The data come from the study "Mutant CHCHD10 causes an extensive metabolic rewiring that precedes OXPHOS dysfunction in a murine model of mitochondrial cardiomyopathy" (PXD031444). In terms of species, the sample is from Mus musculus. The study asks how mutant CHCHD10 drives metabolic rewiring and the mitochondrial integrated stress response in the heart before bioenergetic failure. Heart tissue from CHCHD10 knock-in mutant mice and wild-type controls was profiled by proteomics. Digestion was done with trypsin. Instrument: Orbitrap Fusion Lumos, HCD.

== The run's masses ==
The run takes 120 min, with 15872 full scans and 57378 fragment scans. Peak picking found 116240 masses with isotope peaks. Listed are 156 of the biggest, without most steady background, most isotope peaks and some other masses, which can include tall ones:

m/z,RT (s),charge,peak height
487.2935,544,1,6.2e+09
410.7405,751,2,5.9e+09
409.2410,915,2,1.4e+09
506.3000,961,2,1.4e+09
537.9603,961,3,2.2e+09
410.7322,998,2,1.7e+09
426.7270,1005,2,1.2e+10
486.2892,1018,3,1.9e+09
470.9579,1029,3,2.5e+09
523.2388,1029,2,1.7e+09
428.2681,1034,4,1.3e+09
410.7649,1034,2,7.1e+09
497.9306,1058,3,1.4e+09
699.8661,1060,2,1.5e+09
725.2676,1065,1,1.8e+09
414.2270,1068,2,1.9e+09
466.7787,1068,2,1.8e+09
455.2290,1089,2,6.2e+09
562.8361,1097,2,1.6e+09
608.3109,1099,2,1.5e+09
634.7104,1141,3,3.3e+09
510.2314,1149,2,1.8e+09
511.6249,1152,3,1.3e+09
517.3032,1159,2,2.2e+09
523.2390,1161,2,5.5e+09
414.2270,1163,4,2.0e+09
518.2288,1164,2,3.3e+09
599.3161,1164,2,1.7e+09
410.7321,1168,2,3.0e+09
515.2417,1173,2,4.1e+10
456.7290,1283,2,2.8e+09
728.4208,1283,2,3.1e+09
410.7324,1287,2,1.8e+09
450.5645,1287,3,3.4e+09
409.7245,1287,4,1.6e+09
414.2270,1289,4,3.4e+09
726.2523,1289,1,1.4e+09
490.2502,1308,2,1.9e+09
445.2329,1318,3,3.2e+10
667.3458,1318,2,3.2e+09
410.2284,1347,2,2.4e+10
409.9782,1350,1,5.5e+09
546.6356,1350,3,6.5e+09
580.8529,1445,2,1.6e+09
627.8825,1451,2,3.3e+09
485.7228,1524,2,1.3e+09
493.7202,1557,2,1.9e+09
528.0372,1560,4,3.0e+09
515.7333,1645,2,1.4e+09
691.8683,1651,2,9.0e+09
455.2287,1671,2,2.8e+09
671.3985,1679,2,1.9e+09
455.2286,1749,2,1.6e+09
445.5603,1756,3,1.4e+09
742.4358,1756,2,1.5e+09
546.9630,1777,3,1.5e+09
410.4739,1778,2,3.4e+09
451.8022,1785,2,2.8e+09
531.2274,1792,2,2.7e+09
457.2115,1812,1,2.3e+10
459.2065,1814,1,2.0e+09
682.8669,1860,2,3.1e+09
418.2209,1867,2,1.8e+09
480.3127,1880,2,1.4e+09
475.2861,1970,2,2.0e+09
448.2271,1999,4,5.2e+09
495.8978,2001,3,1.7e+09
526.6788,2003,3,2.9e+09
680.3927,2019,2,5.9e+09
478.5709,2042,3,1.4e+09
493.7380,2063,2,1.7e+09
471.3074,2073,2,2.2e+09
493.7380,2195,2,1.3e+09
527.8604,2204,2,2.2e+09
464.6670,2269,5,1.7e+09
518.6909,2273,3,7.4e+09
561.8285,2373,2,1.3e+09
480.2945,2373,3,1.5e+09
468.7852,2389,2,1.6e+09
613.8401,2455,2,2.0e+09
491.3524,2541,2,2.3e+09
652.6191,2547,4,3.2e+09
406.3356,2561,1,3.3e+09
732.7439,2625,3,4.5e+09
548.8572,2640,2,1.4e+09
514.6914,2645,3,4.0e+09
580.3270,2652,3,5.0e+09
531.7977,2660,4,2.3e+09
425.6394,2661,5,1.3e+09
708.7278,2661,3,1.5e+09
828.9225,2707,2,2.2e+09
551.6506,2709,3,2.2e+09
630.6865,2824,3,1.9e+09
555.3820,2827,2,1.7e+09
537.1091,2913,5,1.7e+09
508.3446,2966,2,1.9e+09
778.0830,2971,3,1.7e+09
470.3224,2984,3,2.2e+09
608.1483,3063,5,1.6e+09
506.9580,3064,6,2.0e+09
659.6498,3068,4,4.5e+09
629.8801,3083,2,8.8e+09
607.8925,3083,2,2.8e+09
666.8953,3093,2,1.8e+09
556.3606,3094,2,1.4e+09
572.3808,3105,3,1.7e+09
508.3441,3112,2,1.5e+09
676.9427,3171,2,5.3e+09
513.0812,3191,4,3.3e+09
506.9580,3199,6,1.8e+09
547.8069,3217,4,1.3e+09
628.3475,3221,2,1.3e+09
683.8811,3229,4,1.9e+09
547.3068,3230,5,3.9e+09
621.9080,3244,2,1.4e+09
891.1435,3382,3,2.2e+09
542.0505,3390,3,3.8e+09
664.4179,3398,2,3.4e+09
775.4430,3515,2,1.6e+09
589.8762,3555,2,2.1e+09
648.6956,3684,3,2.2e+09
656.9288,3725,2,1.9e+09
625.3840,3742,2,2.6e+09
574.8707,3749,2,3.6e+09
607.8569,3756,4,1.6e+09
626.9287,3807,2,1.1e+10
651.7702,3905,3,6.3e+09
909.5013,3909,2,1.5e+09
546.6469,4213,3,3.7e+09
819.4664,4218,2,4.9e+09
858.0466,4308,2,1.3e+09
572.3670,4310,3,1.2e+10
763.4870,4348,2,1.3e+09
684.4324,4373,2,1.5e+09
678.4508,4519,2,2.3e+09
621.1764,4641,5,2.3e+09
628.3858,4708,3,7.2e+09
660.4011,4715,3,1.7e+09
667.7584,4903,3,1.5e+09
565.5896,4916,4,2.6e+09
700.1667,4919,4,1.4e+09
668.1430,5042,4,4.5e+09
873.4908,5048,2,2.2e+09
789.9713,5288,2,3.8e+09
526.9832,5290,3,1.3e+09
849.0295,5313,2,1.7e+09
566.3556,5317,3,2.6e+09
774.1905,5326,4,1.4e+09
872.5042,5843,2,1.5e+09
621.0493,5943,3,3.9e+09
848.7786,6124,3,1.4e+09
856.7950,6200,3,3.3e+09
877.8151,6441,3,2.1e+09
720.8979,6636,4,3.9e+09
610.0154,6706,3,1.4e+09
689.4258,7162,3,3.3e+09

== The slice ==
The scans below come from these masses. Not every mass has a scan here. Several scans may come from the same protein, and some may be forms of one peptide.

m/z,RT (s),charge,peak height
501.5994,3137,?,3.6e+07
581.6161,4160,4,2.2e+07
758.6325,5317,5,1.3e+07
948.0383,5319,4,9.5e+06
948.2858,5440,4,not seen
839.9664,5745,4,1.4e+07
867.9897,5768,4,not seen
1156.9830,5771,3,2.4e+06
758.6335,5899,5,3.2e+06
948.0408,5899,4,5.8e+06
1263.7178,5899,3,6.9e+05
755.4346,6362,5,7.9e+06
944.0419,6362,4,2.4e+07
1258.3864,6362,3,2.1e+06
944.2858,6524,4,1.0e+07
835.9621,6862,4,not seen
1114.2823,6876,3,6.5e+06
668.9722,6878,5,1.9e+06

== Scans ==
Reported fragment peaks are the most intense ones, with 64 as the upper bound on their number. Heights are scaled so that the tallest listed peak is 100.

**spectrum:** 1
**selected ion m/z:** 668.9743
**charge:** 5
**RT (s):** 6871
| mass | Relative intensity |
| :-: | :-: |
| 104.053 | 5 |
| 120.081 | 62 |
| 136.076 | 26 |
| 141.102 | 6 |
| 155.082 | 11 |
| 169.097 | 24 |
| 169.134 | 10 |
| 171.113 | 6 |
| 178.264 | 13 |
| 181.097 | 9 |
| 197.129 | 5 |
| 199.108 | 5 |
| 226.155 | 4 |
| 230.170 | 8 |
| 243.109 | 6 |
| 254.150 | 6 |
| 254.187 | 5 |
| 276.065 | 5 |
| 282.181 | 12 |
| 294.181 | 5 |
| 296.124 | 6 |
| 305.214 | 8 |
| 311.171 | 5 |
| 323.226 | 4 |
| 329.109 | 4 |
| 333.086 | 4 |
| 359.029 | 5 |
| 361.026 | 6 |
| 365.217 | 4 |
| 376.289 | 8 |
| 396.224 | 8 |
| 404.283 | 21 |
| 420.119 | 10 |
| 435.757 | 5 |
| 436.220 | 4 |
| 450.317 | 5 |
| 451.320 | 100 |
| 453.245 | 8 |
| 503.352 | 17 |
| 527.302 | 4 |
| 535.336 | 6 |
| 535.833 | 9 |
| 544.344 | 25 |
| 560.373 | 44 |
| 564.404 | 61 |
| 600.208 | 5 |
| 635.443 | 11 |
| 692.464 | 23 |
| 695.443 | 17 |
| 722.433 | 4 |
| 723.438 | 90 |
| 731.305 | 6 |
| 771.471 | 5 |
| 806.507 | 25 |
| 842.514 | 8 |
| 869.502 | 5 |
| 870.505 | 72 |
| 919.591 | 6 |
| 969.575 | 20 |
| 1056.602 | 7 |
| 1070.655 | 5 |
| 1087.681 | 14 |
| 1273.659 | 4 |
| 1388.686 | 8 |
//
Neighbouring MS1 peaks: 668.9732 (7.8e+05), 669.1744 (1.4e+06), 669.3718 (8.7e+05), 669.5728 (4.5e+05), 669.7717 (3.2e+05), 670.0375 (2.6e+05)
Marked peaks:
- y1, 451.320
- y2, 564.404
- y3, 635.443
- y4, 692.464
- y5, 806.507
- y6, 919.591
- y8, 1087.681
- y8++, 544.344
- b1, 404.283
- b2, 503.352
- b3, 560.373
- b4, 723.438
- b5, 870.505
- b6, 969.575
- b7, 1056.602
- b9, 1273.659
- b10, 1388.686
- y8-NH3, 1070.655
- y8-NH3++, 535.833
- a1, 376.289
- a4, 695.443
- a5, 842.514
- int PA-CO, 141.102
- int GP, 155.082
- int PA, 169.097
- int PV-CO, 169.134
- int GI, 171.113
- int PT-H2O, 181.097
- int PV, 197.129
- int PT, 199.108
- int NGA, 243.109
- int GPV, 254.150
- int C[+57.0215]D, 276.065
- int PAI, 282.181
- int PVP, 294.181
- int GC[+57.0215]D, 333.086
- int PVPA, 365.217
- int PAIN, 396.224
- int SGC[+57.0215]D, 420.119
- int PAING, 453.245
- M immonium, 104.053
- F immonium, 120.081
- Y immonium, 136.076
- cleaved tag, 305.214
Peptide call: [+304.2071]-VVGYFVSGC[+57.0215]DPTIMGIGPVPAINGALK[+304.2071]
Match probability: 99%
Could also be: none found
Protein: 3-ketoacyl-CoA thiolase, mitochondrial (Acaa2, Q8BWT1)

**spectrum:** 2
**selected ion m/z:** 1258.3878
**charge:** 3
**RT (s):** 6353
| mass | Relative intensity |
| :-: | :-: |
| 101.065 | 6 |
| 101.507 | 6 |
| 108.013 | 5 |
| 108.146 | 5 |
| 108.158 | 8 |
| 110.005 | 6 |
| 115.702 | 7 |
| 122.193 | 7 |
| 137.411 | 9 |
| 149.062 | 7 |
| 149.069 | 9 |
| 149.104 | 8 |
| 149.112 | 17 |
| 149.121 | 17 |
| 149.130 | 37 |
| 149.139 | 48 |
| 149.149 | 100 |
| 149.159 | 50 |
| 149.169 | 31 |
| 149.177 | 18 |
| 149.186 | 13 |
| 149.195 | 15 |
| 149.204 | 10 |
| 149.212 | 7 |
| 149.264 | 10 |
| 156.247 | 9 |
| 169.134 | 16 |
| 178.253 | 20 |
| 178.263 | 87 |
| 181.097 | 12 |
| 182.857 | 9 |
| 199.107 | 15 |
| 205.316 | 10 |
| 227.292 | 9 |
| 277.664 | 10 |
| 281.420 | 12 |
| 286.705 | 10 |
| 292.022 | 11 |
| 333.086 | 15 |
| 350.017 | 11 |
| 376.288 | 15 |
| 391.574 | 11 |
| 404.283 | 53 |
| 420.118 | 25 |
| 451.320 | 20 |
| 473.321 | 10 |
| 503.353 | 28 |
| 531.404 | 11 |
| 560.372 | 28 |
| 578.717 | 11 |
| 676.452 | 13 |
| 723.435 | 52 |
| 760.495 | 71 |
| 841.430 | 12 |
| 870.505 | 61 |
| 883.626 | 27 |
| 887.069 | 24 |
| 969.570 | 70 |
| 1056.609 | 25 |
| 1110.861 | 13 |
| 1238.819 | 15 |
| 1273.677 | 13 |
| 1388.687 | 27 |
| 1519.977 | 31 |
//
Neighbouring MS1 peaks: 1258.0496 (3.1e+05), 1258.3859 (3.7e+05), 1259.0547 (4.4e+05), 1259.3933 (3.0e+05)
Compared with scan 1, the neutral mass is about 432.31 Da heavier. The peaks in common include that scan's b3, b4, b5, b6, b7, b9, b10 and y1. Moved by the same mass, divided by the ion's charge: that scan's y5 to 1238.819 (y6 here), y8 to 1519.977 (y9 here), y8++ to 760.495 (y9++ here).
Marked peaks:
- y1, 451.320
- y2, 883.626
- y6, 1238.819
- y7++, 676.452
- y9, 1519.977
- y9++, 760.495
- y12++, 887.069
- b1, 404.283
- b2, 503.353
- b3, 560.372
- b4, 723.435
- b5, 870.505
- b6, 969.570
- b7, 1056.609
- b9, 1273.677
- b10, 1388.687
- a1, 376.288
- int PT-H2O, 181.097
- int PT, 199.107
- int GC[+57.0215]D, 333.086
- int SGC[+57.0215]D, 420.118
Peptide call: [+304.2071]-VVGYFVSGC[+57.0215]DPTIMGIGPVPAINGALK[+304.2071]K[+304.2071]
Match probability: 99%
Could also be: none found
Protein: 3-ketoacyl-CoA thiolase, mitochondrial (Acaa2, Q8BWT1)

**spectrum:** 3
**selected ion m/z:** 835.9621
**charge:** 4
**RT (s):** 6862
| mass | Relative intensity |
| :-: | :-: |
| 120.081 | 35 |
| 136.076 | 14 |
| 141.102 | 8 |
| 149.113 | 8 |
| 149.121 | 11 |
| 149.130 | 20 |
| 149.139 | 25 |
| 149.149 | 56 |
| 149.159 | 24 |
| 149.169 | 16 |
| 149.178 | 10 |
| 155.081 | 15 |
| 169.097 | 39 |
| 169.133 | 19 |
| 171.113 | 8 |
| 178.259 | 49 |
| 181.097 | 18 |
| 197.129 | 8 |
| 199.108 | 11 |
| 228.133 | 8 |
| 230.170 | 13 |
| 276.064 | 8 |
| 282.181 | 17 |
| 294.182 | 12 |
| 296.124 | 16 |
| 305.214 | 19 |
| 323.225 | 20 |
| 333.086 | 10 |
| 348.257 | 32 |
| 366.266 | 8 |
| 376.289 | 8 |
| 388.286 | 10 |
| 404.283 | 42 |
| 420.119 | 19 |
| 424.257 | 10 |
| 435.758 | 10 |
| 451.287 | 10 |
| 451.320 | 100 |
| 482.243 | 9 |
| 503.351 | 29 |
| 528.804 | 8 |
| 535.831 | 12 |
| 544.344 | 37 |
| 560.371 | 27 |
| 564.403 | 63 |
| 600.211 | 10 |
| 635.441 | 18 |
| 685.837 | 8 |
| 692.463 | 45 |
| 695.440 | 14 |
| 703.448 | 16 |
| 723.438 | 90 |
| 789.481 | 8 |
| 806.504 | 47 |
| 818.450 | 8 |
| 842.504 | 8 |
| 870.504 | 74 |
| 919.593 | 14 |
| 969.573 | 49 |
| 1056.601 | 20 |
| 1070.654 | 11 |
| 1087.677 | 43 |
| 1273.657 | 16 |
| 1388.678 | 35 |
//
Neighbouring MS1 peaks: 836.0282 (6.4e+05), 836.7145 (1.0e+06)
The same neutral mass as scan 1, at another charge and at about the same time. Shared peaks include that scan's y1, y2, y3, y4, y5, y6, y8 and y8++.
Marked peaks:
- y1, 451.320
- y2, 564.403
- y3, 635.441
- y4, 692.463
- y5, 806.504
- y6, 919.593
- y8, 1087.677
- y8++, 544.344
- b1, 404.283
- b2, 503.351
- b3, 560.371
- b4, 723.438
- b5, 870.504
- b6, 969.573
- b7, 1056.601
- b9, 1273.657
- b10, 1388.678
- y5-NH3, 789.481
- y8-NH3, 1070.654
- y8-NH3++, 535.831
- a1, 376.289
- a4, 695.440
- a5, 842.504
- int PA-CO, 141.102
- int GP, 155.081
- int PA, 169.097
- int PV-CO, 169.133
- int GI, 171.113
- int PT-H2O, 181.097
- int PV, 197.129
- int PT, 199.108
- int IN, 228.133
- int C[+57.0215]D, 276.064
- int PAI, 282.181
- int PVP, 294.182
- int GC[+57.0215]D, 333.086
- int SGC[+57.0215]D, 420.119
- F immonium, 120.081
- Y immonium, 136.076
- cleaved tag, 305.214
Peptide call: [+304.2071]-VVGYFVSGC[+57.0215]DPTIMGIGPVPAINGALK[+304.2071]
Match probability: 99%
Could also be: none found
Protein: 3-ketoacyl-CoA thiolase, mitochondrial (Acaa2, Q8BWT1)

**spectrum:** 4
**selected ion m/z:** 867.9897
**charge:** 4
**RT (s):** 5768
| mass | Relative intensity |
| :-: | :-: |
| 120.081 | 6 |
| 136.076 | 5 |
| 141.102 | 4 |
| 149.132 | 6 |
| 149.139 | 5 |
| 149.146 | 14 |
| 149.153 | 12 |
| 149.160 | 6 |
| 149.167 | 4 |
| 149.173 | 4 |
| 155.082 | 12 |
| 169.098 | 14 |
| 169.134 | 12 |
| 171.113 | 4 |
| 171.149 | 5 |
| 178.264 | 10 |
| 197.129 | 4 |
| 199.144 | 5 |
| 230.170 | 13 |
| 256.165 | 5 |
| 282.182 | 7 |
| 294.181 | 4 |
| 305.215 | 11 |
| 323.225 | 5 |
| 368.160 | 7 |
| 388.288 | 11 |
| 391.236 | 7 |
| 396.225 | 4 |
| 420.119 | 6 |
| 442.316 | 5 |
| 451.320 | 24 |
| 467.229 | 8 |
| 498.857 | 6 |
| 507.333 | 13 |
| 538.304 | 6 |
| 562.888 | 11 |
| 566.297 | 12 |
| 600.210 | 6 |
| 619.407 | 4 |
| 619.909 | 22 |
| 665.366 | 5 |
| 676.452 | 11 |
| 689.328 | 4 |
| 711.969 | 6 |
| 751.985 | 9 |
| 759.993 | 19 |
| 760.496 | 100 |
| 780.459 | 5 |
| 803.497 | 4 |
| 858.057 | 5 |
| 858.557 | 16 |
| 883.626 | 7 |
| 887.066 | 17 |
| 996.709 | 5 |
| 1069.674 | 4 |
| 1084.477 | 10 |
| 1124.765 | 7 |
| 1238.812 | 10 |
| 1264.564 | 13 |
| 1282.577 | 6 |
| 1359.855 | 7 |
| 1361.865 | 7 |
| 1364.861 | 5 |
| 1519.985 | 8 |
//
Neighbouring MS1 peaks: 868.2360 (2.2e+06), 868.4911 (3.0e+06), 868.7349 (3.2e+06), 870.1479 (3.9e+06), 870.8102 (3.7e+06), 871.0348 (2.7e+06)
Compared with scan 2, this peptide measures about 304.21 Da lighter. The peaks in common include scan 2's y1, y2, y6, y7++, y9, y9++ and y12++. Shifted by that mass: scan 2's b2 to 199.144, b3 to 256.165, b5 to 566.297, b6 to 665.366, b10 to 1084.477.
Marked peaks:
- y1, 451.320
- y2, 883.626
- y2++, 442.316
- y3, 996.709
- y3++, 498.857
- y5, 1124.765
- y5++, 562.888
- y6, 1238.812
- y6++, 619.909
- y7++, 676.452
- y8++, 711.969
- y9, 1519.985
- y9++, 760.496
- y9+++, 507.333
- y11++, 858.557
- y12++, 887.066
- b2, 199.144
- b3, 256.165
- b5, 566.297
- b6, 665.366
- b10, 1084.477
- b12, 1282.577
- y9-NH3++, 751.985
- b12-H2O, 1264.564
- a2, 171.149
- a5, 538.304
- int PA-CO, 141.102
- int GP, 155.082
- int PA, 169.098
- int PV-CO, 169.134
- int GI, 171.113
- int PV, 197.129
- int PAI, 282.182
- int PVP, 294.181
- int GYF, 368.160
- int PAIN, 396.225
- int SGC[+57.0215]D, 420.119
- int VGYF, 467.229
- F immonium, 120.081
- Y immonium, 136.076
- cleaved tag, 305.215
Peptide call: VVGYFVSGC[+57.0215]DPTIMGIGPVPAINGALK[+304.2071]K[+304.2071]
Match probability: 99%
Could also be: none found
Protein: 3-ketoacyl-CoA thiolase, mitochondrial (Acaa2, Q8BWT1)

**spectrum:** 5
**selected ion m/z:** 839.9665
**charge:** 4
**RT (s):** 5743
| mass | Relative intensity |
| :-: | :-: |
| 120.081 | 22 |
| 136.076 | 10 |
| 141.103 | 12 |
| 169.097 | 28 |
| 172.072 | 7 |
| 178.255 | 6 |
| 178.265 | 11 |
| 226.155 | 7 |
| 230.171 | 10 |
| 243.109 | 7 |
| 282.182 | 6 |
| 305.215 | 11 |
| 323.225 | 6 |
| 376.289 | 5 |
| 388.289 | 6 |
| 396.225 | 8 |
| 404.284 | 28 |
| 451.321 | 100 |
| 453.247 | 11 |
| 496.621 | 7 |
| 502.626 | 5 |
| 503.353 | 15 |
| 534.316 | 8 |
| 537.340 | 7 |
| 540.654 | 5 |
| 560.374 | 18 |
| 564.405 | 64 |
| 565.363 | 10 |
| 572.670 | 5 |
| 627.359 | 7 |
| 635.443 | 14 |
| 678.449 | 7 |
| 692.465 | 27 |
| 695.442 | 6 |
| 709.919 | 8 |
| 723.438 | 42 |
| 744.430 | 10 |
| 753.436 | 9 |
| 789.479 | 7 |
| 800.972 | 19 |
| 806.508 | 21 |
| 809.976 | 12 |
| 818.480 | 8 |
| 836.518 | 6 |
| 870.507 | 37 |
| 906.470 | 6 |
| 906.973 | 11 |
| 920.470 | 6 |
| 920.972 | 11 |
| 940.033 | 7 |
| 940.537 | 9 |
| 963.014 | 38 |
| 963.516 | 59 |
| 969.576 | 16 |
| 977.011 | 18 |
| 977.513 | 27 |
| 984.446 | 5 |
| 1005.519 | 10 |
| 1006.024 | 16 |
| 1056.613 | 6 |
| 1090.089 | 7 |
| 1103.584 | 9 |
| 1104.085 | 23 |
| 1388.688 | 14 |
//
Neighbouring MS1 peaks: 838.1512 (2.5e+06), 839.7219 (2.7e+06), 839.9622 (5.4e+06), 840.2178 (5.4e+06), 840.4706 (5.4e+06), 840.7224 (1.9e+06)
Relative to scan 1, this peptide measures about 16.00 Da heavier. The peaks in common include scan 1's b6, b7, b10, y1, y2, y3, y4 and y5.
Marked peaks:
- y1, 451.321
- y2, 564.405
- y3, 635.443
- y4, 692.465
- y5, 806.508
- b1, 404.284
- b2, 503.353
- b3, 560.374
- b4, 723.438
- b5, 870.507
- b6, 969.576
- b7, 1056.613
- b10, 1388.688
- y5-NH3, 789.479
- a1, 376.289
- a4, 695.442
- int PA-CO, 141.103
- int PA, 169.097
- int NG, 172.072
- int NGA, 243.109
- int PAI, 282.182
- int PAIN, 396.225
- int PAING, 453.247
- F immonium, 120.081
- Y immonium, 136.076
- cleaved tag, 305.215
Peptide call: [+304.2071]-VVGYFVSGC[+57.0215]DPTIM[+15.9949]GIGPVPAINGALK[+304.2071]
Match probability: 99%
Could also be: none found
Protein: 3-ketoacyl-CoA thiolase, mitochondrial (Acaa2, Q8BWT1)

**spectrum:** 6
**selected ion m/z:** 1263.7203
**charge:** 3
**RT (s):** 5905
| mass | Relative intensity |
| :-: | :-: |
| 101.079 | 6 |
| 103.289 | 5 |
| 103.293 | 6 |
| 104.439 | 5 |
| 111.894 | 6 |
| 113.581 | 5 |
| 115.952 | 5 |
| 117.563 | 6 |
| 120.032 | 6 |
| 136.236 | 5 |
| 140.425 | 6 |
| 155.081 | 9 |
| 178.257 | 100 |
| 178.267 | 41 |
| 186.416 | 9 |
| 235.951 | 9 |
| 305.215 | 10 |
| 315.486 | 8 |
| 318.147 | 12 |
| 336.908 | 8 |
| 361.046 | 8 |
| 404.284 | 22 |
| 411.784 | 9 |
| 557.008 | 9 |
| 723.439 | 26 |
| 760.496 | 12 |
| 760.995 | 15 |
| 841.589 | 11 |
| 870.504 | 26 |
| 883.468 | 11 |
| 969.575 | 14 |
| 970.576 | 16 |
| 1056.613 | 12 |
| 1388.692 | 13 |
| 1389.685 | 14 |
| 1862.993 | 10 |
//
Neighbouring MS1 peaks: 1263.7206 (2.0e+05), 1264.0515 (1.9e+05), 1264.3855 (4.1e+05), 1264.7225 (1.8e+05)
Compared with scan 2, the neutral mass is about 16.00 Da heavier. The peaks in common include scan 2's b1, b4, b5, b6, b7, b10 and y9++.
Marked peaks:
- y9++, 760.496
- b1, 404.284
- b4, 723.439
- b5, 870.504
- b6, 969.575
- b7, 1056.613
- b10, 1388.692
- int IM[+15.9949]G, 318.147
- cleaved tag, 305.215
- y9++ isotope, 760.995
- b6 isotope, 970.576
- b10 isotope, 1389.685
Peptide call: [+304.2071]-VVGYFVSGC[+57.0215]DPTIM[+15.9949]GIGPVPAINGALK[+304.2071]K[+304.2071]
Match probability: 90%
Could also be: none found
Protein: 3-ketoacyl-CoA thiolase, mitochondrial (Acaa2, Q8BWT1)

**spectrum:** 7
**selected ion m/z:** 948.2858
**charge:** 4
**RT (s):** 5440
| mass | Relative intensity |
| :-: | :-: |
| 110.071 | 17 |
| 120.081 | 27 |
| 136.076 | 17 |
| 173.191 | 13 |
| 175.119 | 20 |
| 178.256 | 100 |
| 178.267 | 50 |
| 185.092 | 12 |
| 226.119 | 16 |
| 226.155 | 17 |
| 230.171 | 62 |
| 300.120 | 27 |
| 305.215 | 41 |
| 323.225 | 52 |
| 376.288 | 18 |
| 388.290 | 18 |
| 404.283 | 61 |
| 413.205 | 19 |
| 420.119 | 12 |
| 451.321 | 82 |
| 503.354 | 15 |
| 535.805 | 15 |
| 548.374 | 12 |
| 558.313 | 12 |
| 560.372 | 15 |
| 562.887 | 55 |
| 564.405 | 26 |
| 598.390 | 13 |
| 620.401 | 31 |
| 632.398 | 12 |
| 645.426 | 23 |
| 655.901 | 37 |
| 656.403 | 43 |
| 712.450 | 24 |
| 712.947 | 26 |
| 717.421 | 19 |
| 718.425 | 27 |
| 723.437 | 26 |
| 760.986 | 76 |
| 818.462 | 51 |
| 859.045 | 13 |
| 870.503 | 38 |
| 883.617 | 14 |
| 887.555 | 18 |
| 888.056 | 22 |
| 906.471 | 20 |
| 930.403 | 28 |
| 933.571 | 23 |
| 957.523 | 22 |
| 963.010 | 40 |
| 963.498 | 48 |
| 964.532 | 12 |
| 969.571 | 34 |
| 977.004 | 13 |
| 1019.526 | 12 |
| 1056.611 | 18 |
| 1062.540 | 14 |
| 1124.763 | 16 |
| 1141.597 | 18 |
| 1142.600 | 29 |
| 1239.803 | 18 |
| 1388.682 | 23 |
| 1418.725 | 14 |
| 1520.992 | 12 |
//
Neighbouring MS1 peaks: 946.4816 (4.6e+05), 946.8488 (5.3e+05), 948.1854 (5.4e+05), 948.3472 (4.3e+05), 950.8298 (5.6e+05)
Relative to scan 6, this peptide measures about 0.98 Da heavier. Recurring here: scan 6's b1, b4, b5, b6, b7 and b10. Moved by the same mass, divided by the ion's charge: that scan's y9++ to 760.986.
Marked peaks:
- y1, 451.321
- y2, 883.617
- y5, 1124.763
- y5++, 562.887
- y6, 1239.803
- y6++, 620.401
- y9++, 760.986
- y11++, 859.045
- y12++, 887.555
- b1, 404.283
- b2, 503.354
- b3, 560.372
- b4, 723.437
- b5, 870.503
- b6, 969.571
- b7, 1056.611
- b10, 1388.682
- a1, 376.288
- int SGC[+57.0215]D, 420.119
- F immonium, 120.081
- Y immonium, 136.076
- cleaved tag, 305.215
- y12++ isotope, 888.056
Peptide call: [+304.2071]-VVGYFVSGC[+57.0215]DPTIM[+15.9949]GIGPVPAIN[+0.9840]GALK[+304.2071]K[+304.2071]
Match probability: 85%
Could also be: [+304.2071]-VVGYFVSGC[+57.0215]DP[+15.9949]TIMGIGPVPAIN[+0.9840]GALK[+304.2071]K[+304.2071] (confidence 15%)
The site of the modification is ambiguous.
Protein: 3-ketoacyl-CoA thiolase, mitochondrial (Acaa2, Q8BWT1)

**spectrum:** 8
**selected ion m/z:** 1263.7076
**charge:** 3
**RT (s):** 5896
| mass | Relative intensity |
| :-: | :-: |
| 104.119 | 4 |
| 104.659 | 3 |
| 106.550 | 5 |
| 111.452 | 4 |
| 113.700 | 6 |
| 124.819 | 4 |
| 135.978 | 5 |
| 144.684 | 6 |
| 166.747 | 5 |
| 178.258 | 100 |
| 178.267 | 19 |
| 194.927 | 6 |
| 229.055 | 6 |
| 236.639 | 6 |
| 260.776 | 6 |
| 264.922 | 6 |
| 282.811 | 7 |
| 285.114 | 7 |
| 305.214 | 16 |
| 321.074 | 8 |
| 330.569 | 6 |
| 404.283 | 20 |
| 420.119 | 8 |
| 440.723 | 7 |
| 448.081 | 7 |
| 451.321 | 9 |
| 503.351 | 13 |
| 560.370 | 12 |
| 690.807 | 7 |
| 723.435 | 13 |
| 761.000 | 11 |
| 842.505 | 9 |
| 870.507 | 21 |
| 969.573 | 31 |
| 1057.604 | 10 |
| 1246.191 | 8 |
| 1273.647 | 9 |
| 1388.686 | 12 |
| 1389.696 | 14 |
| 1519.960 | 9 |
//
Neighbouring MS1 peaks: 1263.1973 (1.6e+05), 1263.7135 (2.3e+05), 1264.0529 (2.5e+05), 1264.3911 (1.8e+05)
The same precursor as scan 6 and at about the same time. The peaks in common include that scan's b1, b4, b5, b6 and b10.
Marked peaks:
- y1, 451.321
- y9, 1519.960
- b1, 404.283
- b2, 503.351
- b3, 560.370
- b4, 723.435
- b5, 870.507
- b6, 969.573
- b9, 1273.647
- b10, 1388.686
- a5, 842.505
- int SGC[+57.0215]D, 420.119
- cleaved tag, 305.214
- b10 isotope, 1389.696
Peptide call: [+304.2071]-VVGYFVSGC[+57.0215]DPTIM[+15.9949]GIGPVPAINGALK[+304.2071]K[+304.2071]
Match probability: 90%
Could also be: none found
Protein: 3-ketoacyl-CoA thiolase, mitochondrial (Acaa2, Q8BWT1)

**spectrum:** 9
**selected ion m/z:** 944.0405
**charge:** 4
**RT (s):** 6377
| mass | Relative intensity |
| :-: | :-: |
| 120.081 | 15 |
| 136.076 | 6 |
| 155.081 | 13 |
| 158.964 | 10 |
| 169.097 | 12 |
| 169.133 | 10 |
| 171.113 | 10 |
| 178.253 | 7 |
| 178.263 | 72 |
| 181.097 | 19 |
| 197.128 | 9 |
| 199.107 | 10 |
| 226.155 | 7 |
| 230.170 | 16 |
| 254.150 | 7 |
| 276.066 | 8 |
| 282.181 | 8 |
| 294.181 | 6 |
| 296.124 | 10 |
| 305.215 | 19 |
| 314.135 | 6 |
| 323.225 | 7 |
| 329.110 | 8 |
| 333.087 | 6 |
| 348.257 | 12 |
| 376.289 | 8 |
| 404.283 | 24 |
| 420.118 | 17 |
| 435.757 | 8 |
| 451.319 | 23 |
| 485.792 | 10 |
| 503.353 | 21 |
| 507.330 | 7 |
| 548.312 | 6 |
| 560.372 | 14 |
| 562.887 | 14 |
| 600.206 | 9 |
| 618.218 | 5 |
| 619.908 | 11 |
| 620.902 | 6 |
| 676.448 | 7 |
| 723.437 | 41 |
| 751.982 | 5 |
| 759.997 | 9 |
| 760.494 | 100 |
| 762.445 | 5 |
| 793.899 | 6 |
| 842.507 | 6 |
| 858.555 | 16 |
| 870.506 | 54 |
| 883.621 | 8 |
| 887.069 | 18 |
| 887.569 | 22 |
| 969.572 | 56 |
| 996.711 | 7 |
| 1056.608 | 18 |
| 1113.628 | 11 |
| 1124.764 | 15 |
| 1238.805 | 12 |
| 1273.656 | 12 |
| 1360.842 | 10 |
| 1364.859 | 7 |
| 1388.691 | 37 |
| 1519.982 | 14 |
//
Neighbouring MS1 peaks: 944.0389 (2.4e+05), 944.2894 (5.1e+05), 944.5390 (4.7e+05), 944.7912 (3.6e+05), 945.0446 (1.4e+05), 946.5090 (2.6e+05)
The same neutral mass as scan 2, at another charge and at about the same time. Shared peaks include scan 2's b10, y1, y2, y6, y7++, y9, y9++ and y12++.
Marked peaks:
- y1, 451.319
- y2, 883.621
- y3, 996.711
- y5, 1124.764
- y5++, 562.887
- y6, 1238.805
- y6++, 619.908
- y7++, 676.448
- y9, 1519.982
- y9++, 760.494
- y9+++, 507.330
- y11++, 858.555
- y12++, 887.069
- b1, 404.283
- b2, 503.353
- b3, 560.372
- b4, 723.437
- b5, 870.506
- b6, 969.572
- b7, 1056.608
- b8, 1113.628
- b9, 1273.656
- b10, 1388.691
- y9-NH3++, 751.982
- a1, 376.289
- a5, 842.507
- int GP, 155.081
- int PA, 169.097
- int PV-CO, 169.133
- int GI, 171.113
- int PT-H2O, 181.097
- int PV, 197.128
- int PT, 199.107
- int GPV, 254.150
- int C[+57.0215]D, 276.066
- int PAI, 282.181
- int PVP, 294.181
- int DPT-H2O, 296.124
- int DPT, 314.135
- int GC[+57.0215]D, 333.087
- int SGC[+57.0215]D, 420.118
- F immonium, 120.081
- Y immonium, 136.076
- cleaved tag, 305.215
- y12++ isotope, 887.569
Peptide call: [+304.2071]-VVGYFVSGC[+57.0215]DPTIMGIGPVPAINGALK[+304.2071]K[+304.2071]
Match probability: 99%
Could also be: none found
Protein: 3-ketoacyl-CoA thiolase, mitochondrial (Acaa2, Q8BWT1)

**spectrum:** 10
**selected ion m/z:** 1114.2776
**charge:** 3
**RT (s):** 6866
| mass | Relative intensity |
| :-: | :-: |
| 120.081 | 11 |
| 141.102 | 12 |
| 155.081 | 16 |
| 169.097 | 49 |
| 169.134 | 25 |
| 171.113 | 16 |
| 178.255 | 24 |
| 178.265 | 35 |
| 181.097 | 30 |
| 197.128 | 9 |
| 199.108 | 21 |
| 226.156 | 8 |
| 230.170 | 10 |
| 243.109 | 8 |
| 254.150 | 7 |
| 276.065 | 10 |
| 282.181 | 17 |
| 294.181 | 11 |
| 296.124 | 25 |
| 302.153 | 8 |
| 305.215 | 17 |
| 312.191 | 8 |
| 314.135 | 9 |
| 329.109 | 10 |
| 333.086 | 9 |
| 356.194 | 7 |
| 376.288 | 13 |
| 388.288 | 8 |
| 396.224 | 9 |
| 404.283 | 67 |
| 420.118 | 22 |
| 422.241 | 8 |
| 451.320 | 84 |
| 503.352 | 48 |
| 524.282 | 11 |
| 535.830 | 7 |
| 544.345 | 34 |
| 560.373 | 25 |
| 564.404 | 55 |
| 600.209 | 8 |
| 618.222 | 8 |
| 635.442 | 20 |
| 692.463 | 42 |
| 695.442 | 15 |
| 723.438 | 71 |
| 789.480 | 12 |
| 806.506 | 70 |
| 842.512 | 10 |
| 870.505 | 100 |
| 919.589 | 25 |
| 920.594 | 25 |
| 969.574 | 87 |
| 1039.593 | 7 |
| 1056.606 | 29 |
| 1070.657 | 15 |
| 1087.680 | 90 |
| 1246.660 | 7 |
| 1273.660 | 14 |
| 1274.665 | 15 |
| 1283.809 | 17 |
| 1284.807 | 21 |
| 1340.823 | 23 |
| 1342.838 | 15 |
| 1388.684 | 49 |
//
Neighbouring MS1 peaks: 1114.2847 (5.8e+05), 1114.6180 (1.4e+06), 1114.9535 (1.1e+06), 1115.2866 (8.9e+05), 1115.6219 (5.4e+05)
Same neutral mass as scan 3, at another charge and at about the same time. The peaks in common include that scan's y1, y2, y3, y4, y5, y6, y8 and y8++.
Marked peaks:
- y1, 451.320
- y2, 564.404
- y3, 635.442
- y4, 692.463
- y5, 806.506
- y6, 919.589
- y8, 1087.680
- y8++, 544.345
- y10, 1283.809
- y11, 1340.823
- b1, 404.283
- b2, 503.352
- b3, 560.373
- b4, 723.438
- b5, 870.505
- b6, 969.574
- b7, 1056.606
- b9, 1273.660
- b10, 1388.684
- y5-NH3, 789.480
- y8-NH3, 1070.657
- y8-NH3++, 535.830
- a1, 376.288
- a4, 695.442
- a5, 842.512
- int PA-CO, 141.102
- int GP, 155.081
- int PA, 169.097
- int PV-CO, 169.134
- int GI, 171.113
- int PT-H2O, 181.097
- int PV, 197.128
- int PT, 199.108
- int NGA, 243.109
- int GPV, 254.150
- int C[+57.0215]D, 276.065
- int PAI, 282.181
- int PVP, 294.181
- int DPT-H2O, 296.124
- int IMG, 302.153
- int PTI, 312.191
- int DPT, 314.135
- int GC[+57.0215]D, 333.086
- int AING, 356.194
- int PAIN, 396.224
- int SGC[+57.0215]D, 420.118
- int PAINGA, 524.282
- F immonium, 120.081
- cleaved tag, 305.215
- y6 isotope, 920.594
- b9 isotope, 1274.665
- y10 isotope, 1284.807
Peptide call: [+304.2071]-VVGYFVSGC[+57.0215]DPTIMGIGPVPAINGALK[+304.2071]
Match probability: 90%
Could also be: none found
Protein: 3-ketoacyl-CoA thiolase, mitochondrial (Acaa2, Q8BWT1)

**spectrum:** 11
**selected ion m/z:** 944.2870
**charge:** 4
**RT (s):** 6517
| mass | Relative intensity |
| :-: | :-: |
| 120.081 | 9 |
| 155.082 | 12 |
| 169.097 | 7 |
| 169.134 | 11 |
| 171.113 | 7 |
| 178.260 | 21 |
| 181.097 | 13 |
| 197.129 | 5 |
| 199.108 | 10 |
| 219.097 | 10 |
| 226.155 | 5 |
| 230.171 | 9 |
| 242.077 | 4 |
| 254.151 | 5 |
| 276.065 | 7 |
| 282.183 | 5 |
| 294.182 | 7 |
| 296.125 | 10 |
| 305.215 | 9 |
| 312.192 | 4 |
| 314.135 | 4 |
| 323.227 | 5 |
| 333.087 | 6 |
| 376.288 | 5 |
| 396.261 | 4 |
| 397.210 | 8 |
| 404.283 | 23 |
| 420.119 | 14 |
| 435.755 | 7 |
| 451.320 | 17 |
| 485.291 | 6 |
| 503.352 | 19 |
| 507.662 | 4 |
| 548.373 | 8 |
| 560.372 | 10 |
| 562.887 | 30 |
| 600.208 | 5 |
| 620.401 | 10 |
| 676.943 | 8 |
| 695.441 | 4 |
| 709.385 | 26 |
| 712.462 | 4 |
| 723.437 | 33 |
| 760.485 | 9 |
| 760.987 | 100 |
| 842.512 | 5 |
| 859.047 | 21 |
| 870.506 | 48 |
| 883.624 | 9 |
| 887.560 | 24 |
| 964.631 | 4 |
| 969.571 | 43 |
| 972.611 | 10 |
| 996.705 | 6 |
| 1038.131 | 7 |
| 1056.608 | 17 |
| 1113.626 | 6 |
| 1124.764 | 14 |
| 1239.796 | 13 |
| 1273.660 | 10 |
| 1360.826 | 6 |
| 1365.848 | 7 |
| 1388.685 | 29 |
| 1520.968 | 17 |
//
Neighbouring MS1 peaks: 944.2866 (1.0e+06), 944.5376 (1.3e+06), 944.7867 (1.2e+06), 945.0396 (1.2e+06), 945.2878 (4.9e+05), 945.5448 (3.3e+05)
Compared with scan 2, the neutral mass is about 0.98 Da heavier. Recurring here: that scan's b4, b5, b6, b7, b9, b10, y1 and y2. Moved by the same mass, divided by the ion's charge: that scan's y6 to 1239.796, y7++ to 676.943, y9 to 1520.968, y9++ to 760.987, y12++ to 887.560.
Marked peaks:
- y1, 451.320
- y2, 883.624
- y3, 996.705
- y5, 1124.764
- y5++, 562.887
- y6, 1239.796
- y6++, 620.401
- y7++, 676.943
- y8++, 712.462
- y9, 1520.968
- y9++, 760.987
- y9+++, 507.662
- y11++, 859.047
- y12++, 887.560
- y14++, 972.611
- y15++, 1038.131
- b1, 404.283
- b2, 503.352
- b3, 560.372
- b4, 723.437
- b5, 870.506
- b6, 969.571
- b7, 1056.608
- b8, 1113.626
- b9, 1273.660
- b10, 1388.685
- a1, 376.288
- a4, 695.441
- a5, 842.512
- int GP, 155.082
- int PA, 169.097
- int PV-CO, 169.134
- int GI, 171.113
- int PT-H2O, 181.097
- int PV, 197.129
- int PT, 199.108
- int GPV, 254.151
- int C[+57.0215]D, 276.065
- int PAI, 282.183
- int PVP, 294.182
- int DPT-H2O, 296.125
- int PTI, 312.192
- int DPT, 314.135
- int GC[+57.0215]D, 333.087
- int PAIN[+0.9840], 397.210
- int SGC[+57.0215]D, 420.119
- F immonium, 120.081
- cleaved tag, 305.215
Peptide call: [+304.2071]-VVGYFVSGC[+57.0215]DPTIMGIGPVPAIN[+0.9840]GALK[+304.2071]K[+304.2071]
Match probability: 99%
Could also be: none found
Protein: 3-ketoacyl-CoA thiolase, mitochondrial (Acaa2, Q8BWT1)

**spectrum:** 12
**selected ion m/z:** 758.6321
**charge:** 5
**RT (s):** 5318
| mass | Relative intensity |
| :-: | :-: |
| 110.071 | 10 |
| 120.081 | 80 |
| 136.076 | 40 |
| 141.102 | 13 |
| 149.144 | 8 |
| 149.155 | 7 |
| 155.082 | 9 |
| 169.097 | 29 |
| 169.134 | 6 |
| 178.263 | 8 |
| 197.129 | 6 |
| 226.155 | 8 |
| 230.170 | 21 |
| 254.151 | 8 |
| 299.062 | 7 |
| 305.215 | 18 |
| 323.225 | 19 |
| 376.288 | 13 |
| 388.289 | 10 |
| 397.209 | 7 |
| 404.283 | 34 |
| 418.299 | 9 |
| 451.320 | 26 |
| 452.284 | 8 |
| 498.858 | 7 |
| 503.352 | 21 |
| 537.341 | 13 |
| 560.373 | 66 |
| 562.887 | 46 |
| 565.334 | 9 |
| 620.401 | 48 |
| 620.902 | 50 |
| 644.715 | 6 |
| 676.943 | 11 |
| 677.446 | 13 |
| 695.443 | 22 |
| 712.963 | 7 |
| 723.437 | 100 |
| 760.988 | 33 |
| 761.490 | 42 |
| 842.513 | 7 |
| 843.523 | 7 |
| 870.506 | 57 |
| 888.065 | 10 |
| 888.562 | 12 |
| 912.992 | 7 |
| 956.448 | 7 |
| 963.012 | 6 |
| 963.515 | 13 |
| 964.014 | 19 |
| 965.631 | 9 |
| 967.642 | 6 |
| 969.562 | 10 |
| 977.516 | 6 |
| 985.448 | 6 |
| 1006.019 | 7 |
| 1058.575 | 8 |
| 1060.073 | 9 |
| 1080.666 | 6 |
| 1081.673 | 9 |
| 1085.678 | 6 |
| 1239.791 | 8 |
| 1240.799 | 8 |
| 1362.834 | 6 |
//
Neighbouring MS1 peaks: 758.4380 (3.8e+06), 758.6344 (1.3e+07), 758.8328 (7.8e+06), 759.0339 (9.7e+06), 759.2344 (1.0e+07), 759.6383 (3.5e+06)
Same neutral mass as scan 6, at another charge, but 10 min earlier. Recurring here: scan 6's b1, b4 and b5.
Marked peaks:
- y1, 451.320
- y3++, 498.858
- y5++, 562.887
- b1, 404.283
- b2, 503.352
- b3, 560.373
- b4, 723.437
- b5, 870.506
- a1, 376.288
- a4, 695.443
- a5, 842.513
- int PA-CO, 141.102
- int GP, 155.082
- int PA, 169.097
- int PV-CO, 169.134
- int PV, 197.129
- int GPV, 254.151
- F immonium, 120.081
- Y immonium, 136.076
- cleaved tag, 305.215
Peptide call: [+304.2071]-VVGYFVSGC[+57.0215]DPTIM[+15.9949]GIGPVPAINGALK[+304.2071]K[+304.2071]
Match probability: 90%
Could also be: none found
Protein: 3-ketoacyl-CoA thiolase, mitochondrial (Acaa2, Q8BWT1)

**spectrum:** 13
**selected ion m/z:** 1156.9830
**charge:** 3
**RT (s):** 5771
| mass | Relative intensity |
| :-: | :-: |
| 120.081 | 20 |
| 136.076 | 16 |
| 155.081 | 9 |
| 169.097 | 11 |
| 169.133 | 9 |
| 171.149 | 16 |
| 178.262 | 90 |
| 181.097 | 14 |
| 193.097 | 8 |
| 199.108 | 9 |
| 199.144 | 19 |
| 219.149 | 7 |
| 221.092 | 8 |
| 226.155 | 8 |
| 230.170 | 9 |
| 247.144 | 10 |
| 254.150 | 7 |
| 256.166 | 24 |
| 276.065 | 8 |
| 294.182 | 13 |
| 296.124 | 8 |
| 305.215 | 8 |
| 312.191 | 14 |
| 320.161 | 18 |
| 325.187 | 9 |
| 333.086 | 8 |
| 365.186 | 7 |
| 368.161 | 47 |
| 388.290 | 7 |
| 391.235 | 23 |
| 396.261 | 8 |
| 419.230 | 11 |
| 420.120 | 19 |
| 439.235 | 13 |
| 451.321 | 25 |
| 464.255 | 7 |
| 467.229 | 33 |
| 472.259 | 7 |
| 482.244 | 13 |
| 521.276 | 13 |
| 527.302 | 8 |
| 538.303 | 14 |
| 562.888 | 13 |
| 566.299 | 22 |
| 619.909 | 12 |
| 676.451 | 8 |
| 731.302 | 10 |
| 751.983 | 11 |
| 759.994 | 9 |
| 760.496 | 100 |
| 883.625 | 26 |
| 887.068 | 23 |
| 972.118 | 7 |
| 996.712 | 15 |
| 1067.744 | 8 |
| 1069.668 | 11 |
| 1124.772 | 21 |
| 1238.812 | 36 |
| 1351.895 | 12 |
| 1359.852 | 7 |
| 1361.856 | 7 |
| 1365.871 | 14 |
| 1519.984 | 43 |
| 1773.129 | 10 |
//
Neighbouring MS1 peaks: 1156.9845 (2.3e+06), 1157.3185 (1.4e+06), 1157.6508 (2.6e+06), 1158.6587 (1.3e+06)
Same neutral mass as scan 4, at another charge and at about the same time. Recurring here: scan 4's y5, y5++, y6, y6++, y7++, y9, y9++ and y12++.
Marked peaks:
- y1, 451.321
- y2, 883.625
- y3, 996.712
- y4, 1067.744
- y5, 1124.772
- y5++, 562.888
- y6, 1238.812
- y6++, 619.909
- y7, 1351.895
- y7++, 676.451
- y9, 1519.984
- y9++, 760.496
- y12, 1773.129
- y12++, 887.068
- y14++, 972.118
- b2, 199.144
- b3, 256.166
- b4, 419.230
- b5, 566.299
- y9-NH3++, 751.983
- a2, 171.149
- a4, 391.235
- a5, 538.303
- int GP, 155.081
- int PA, 169.097
- int PT-H2O, 181.097
- int GY-CO, 193.097
- int PT, 199.108
- int FV-CO, 219.149
- int GY, 221.092
- int FV, 247.144
- int GPV, 254.150
- int C[+57.0215]D, 276.065
- int PVP, 294.182
- int PTI, 312.191
- int VGY, 320.161
- int GIGP, 325.187
- int GC[+57.0215]D, 333.086
- int GYF, 368.161
- int SGC[+57.0215]D, 420.120
- int VGYF, 467.229
- F immonium, 120.081
- Y immonium, 136.076
- cleaved tag, 305.215
Peptide call: VVGYFVSGC[+57.0215]DPTIMGIGPVPAINGALK[+304.2071]K[+304.2071]
Match probability: 99%
Could also be: none found
Protein: 3-ketoacyl-CoA thiolase, mitochondrial (Acaa2, Q8BWT1)

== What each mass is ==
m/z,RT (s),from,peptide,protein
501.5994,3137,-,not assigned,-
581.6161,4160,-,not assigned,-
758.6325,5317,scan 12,[+304.2071]-VVGYFVSGC[+57.0215]DPTIM[+15.9949]GIGPVPAINGALK[+304.2071]K[+304.2071],Acaa2
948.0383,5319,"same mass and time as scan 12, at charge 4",[+304.2071]-VVGYFVSGC[+57.0215]DPTIM[+15.9949]GIGPVPAINGALK[+304.2071]K[+304.2071],Acaa2
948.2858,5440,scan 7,[+304.2071]-VVGYFVSGC[+57.0215]DPTIM[+15.9949]GIGPVPAIN[+0.9840]GALK[+304.2071]K[+304.2071] (site uncertain),Acaa2
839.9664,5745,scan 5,[+304.2071]-VVGYFVSGC[+57.0215]DPTIM[+15.9949]GIGPVPAINGALK[+304.2071],Acaa2
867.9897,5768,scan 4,VVGYFVSGC[+57.0215]DPTIMGIGPVPAINGALK[+304.2071]K[+304.2071],Acaa2
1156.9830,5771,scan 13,VVGYFVSGC[+57.0215]DPTIMGIGPVPAINGALK[+304.2071]K[+304.2071],Acaa2
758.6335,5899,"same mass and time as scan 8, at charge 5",[+304.2071]-VVGYFVSGC[+57.0215]DPTIM[+15.9949]GIGPVPAINGALK[+304.2071]K[+304.2071],Acaa2
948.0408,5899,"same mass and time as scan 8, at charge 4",[+304.2071]-VVGYFVSGC[+57.0215]DPTIM[+15.9949]GIGPVPAINGALK[+304.2071]K[+304.2071],Acaa2
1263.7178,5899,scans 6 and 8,[+304.2071]-VVGYFVSGC[+57.0215]DPTIM[+15.9949]GIGPVPAINGALK[+304.2071]K[+304.2071],Acaa2
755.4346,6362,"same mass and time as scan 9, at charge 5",[+304.2071]-VVGYFVSGC[+57.0215]DPTIMGIGPVPAINGALK[+304.2071]K[+304.2071],Acaa2
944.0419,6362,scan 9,[+304.2071]-VVGYFVSGC[+57.0215]DPTIMGIGPVPAINGALK[+304.2071]K[+304.2071],Acaa2
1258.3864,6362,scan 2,[+304.2071]-VVGYFVSGC[+57.0215]DPTIMGIGPVPAINGALK[+304.2071]K[+304.2071],Acaa2
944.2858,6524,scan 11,[+304.2071]-VVGYFVSGC[+57.0215]DPTIMGIGPVPAIN[+0.9840]GALK[+304.2071]K[+304.2071],Acaa2
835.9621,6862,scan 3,[+304.2071]-VVGYFVSGC[+57.0215]DPTIMGIGPVPAINGALK[+304.2071],Acaa2
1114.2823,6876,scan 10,[+304.2071]-VVGYFVSGC[+57.0215]DPTIMGIGPVPAINGALK[+304.2071],Acaa2
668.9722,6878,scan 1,[+304.2071]-VVGYFVSGC[+57.0215]DPTIMGIGPVPAINGALK[+304.2071],Acaa2

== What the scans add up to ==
- Scans 1, 2, 3, 4, 5, 6, 7, 8, 9, 10, 11, 12 and 13: 2 peptides of 3-ketoacyl-CoA thiolase, mitochondrial (Acaa2, Q8BWT1). These scans cover residues 279-306 of its 397 residues.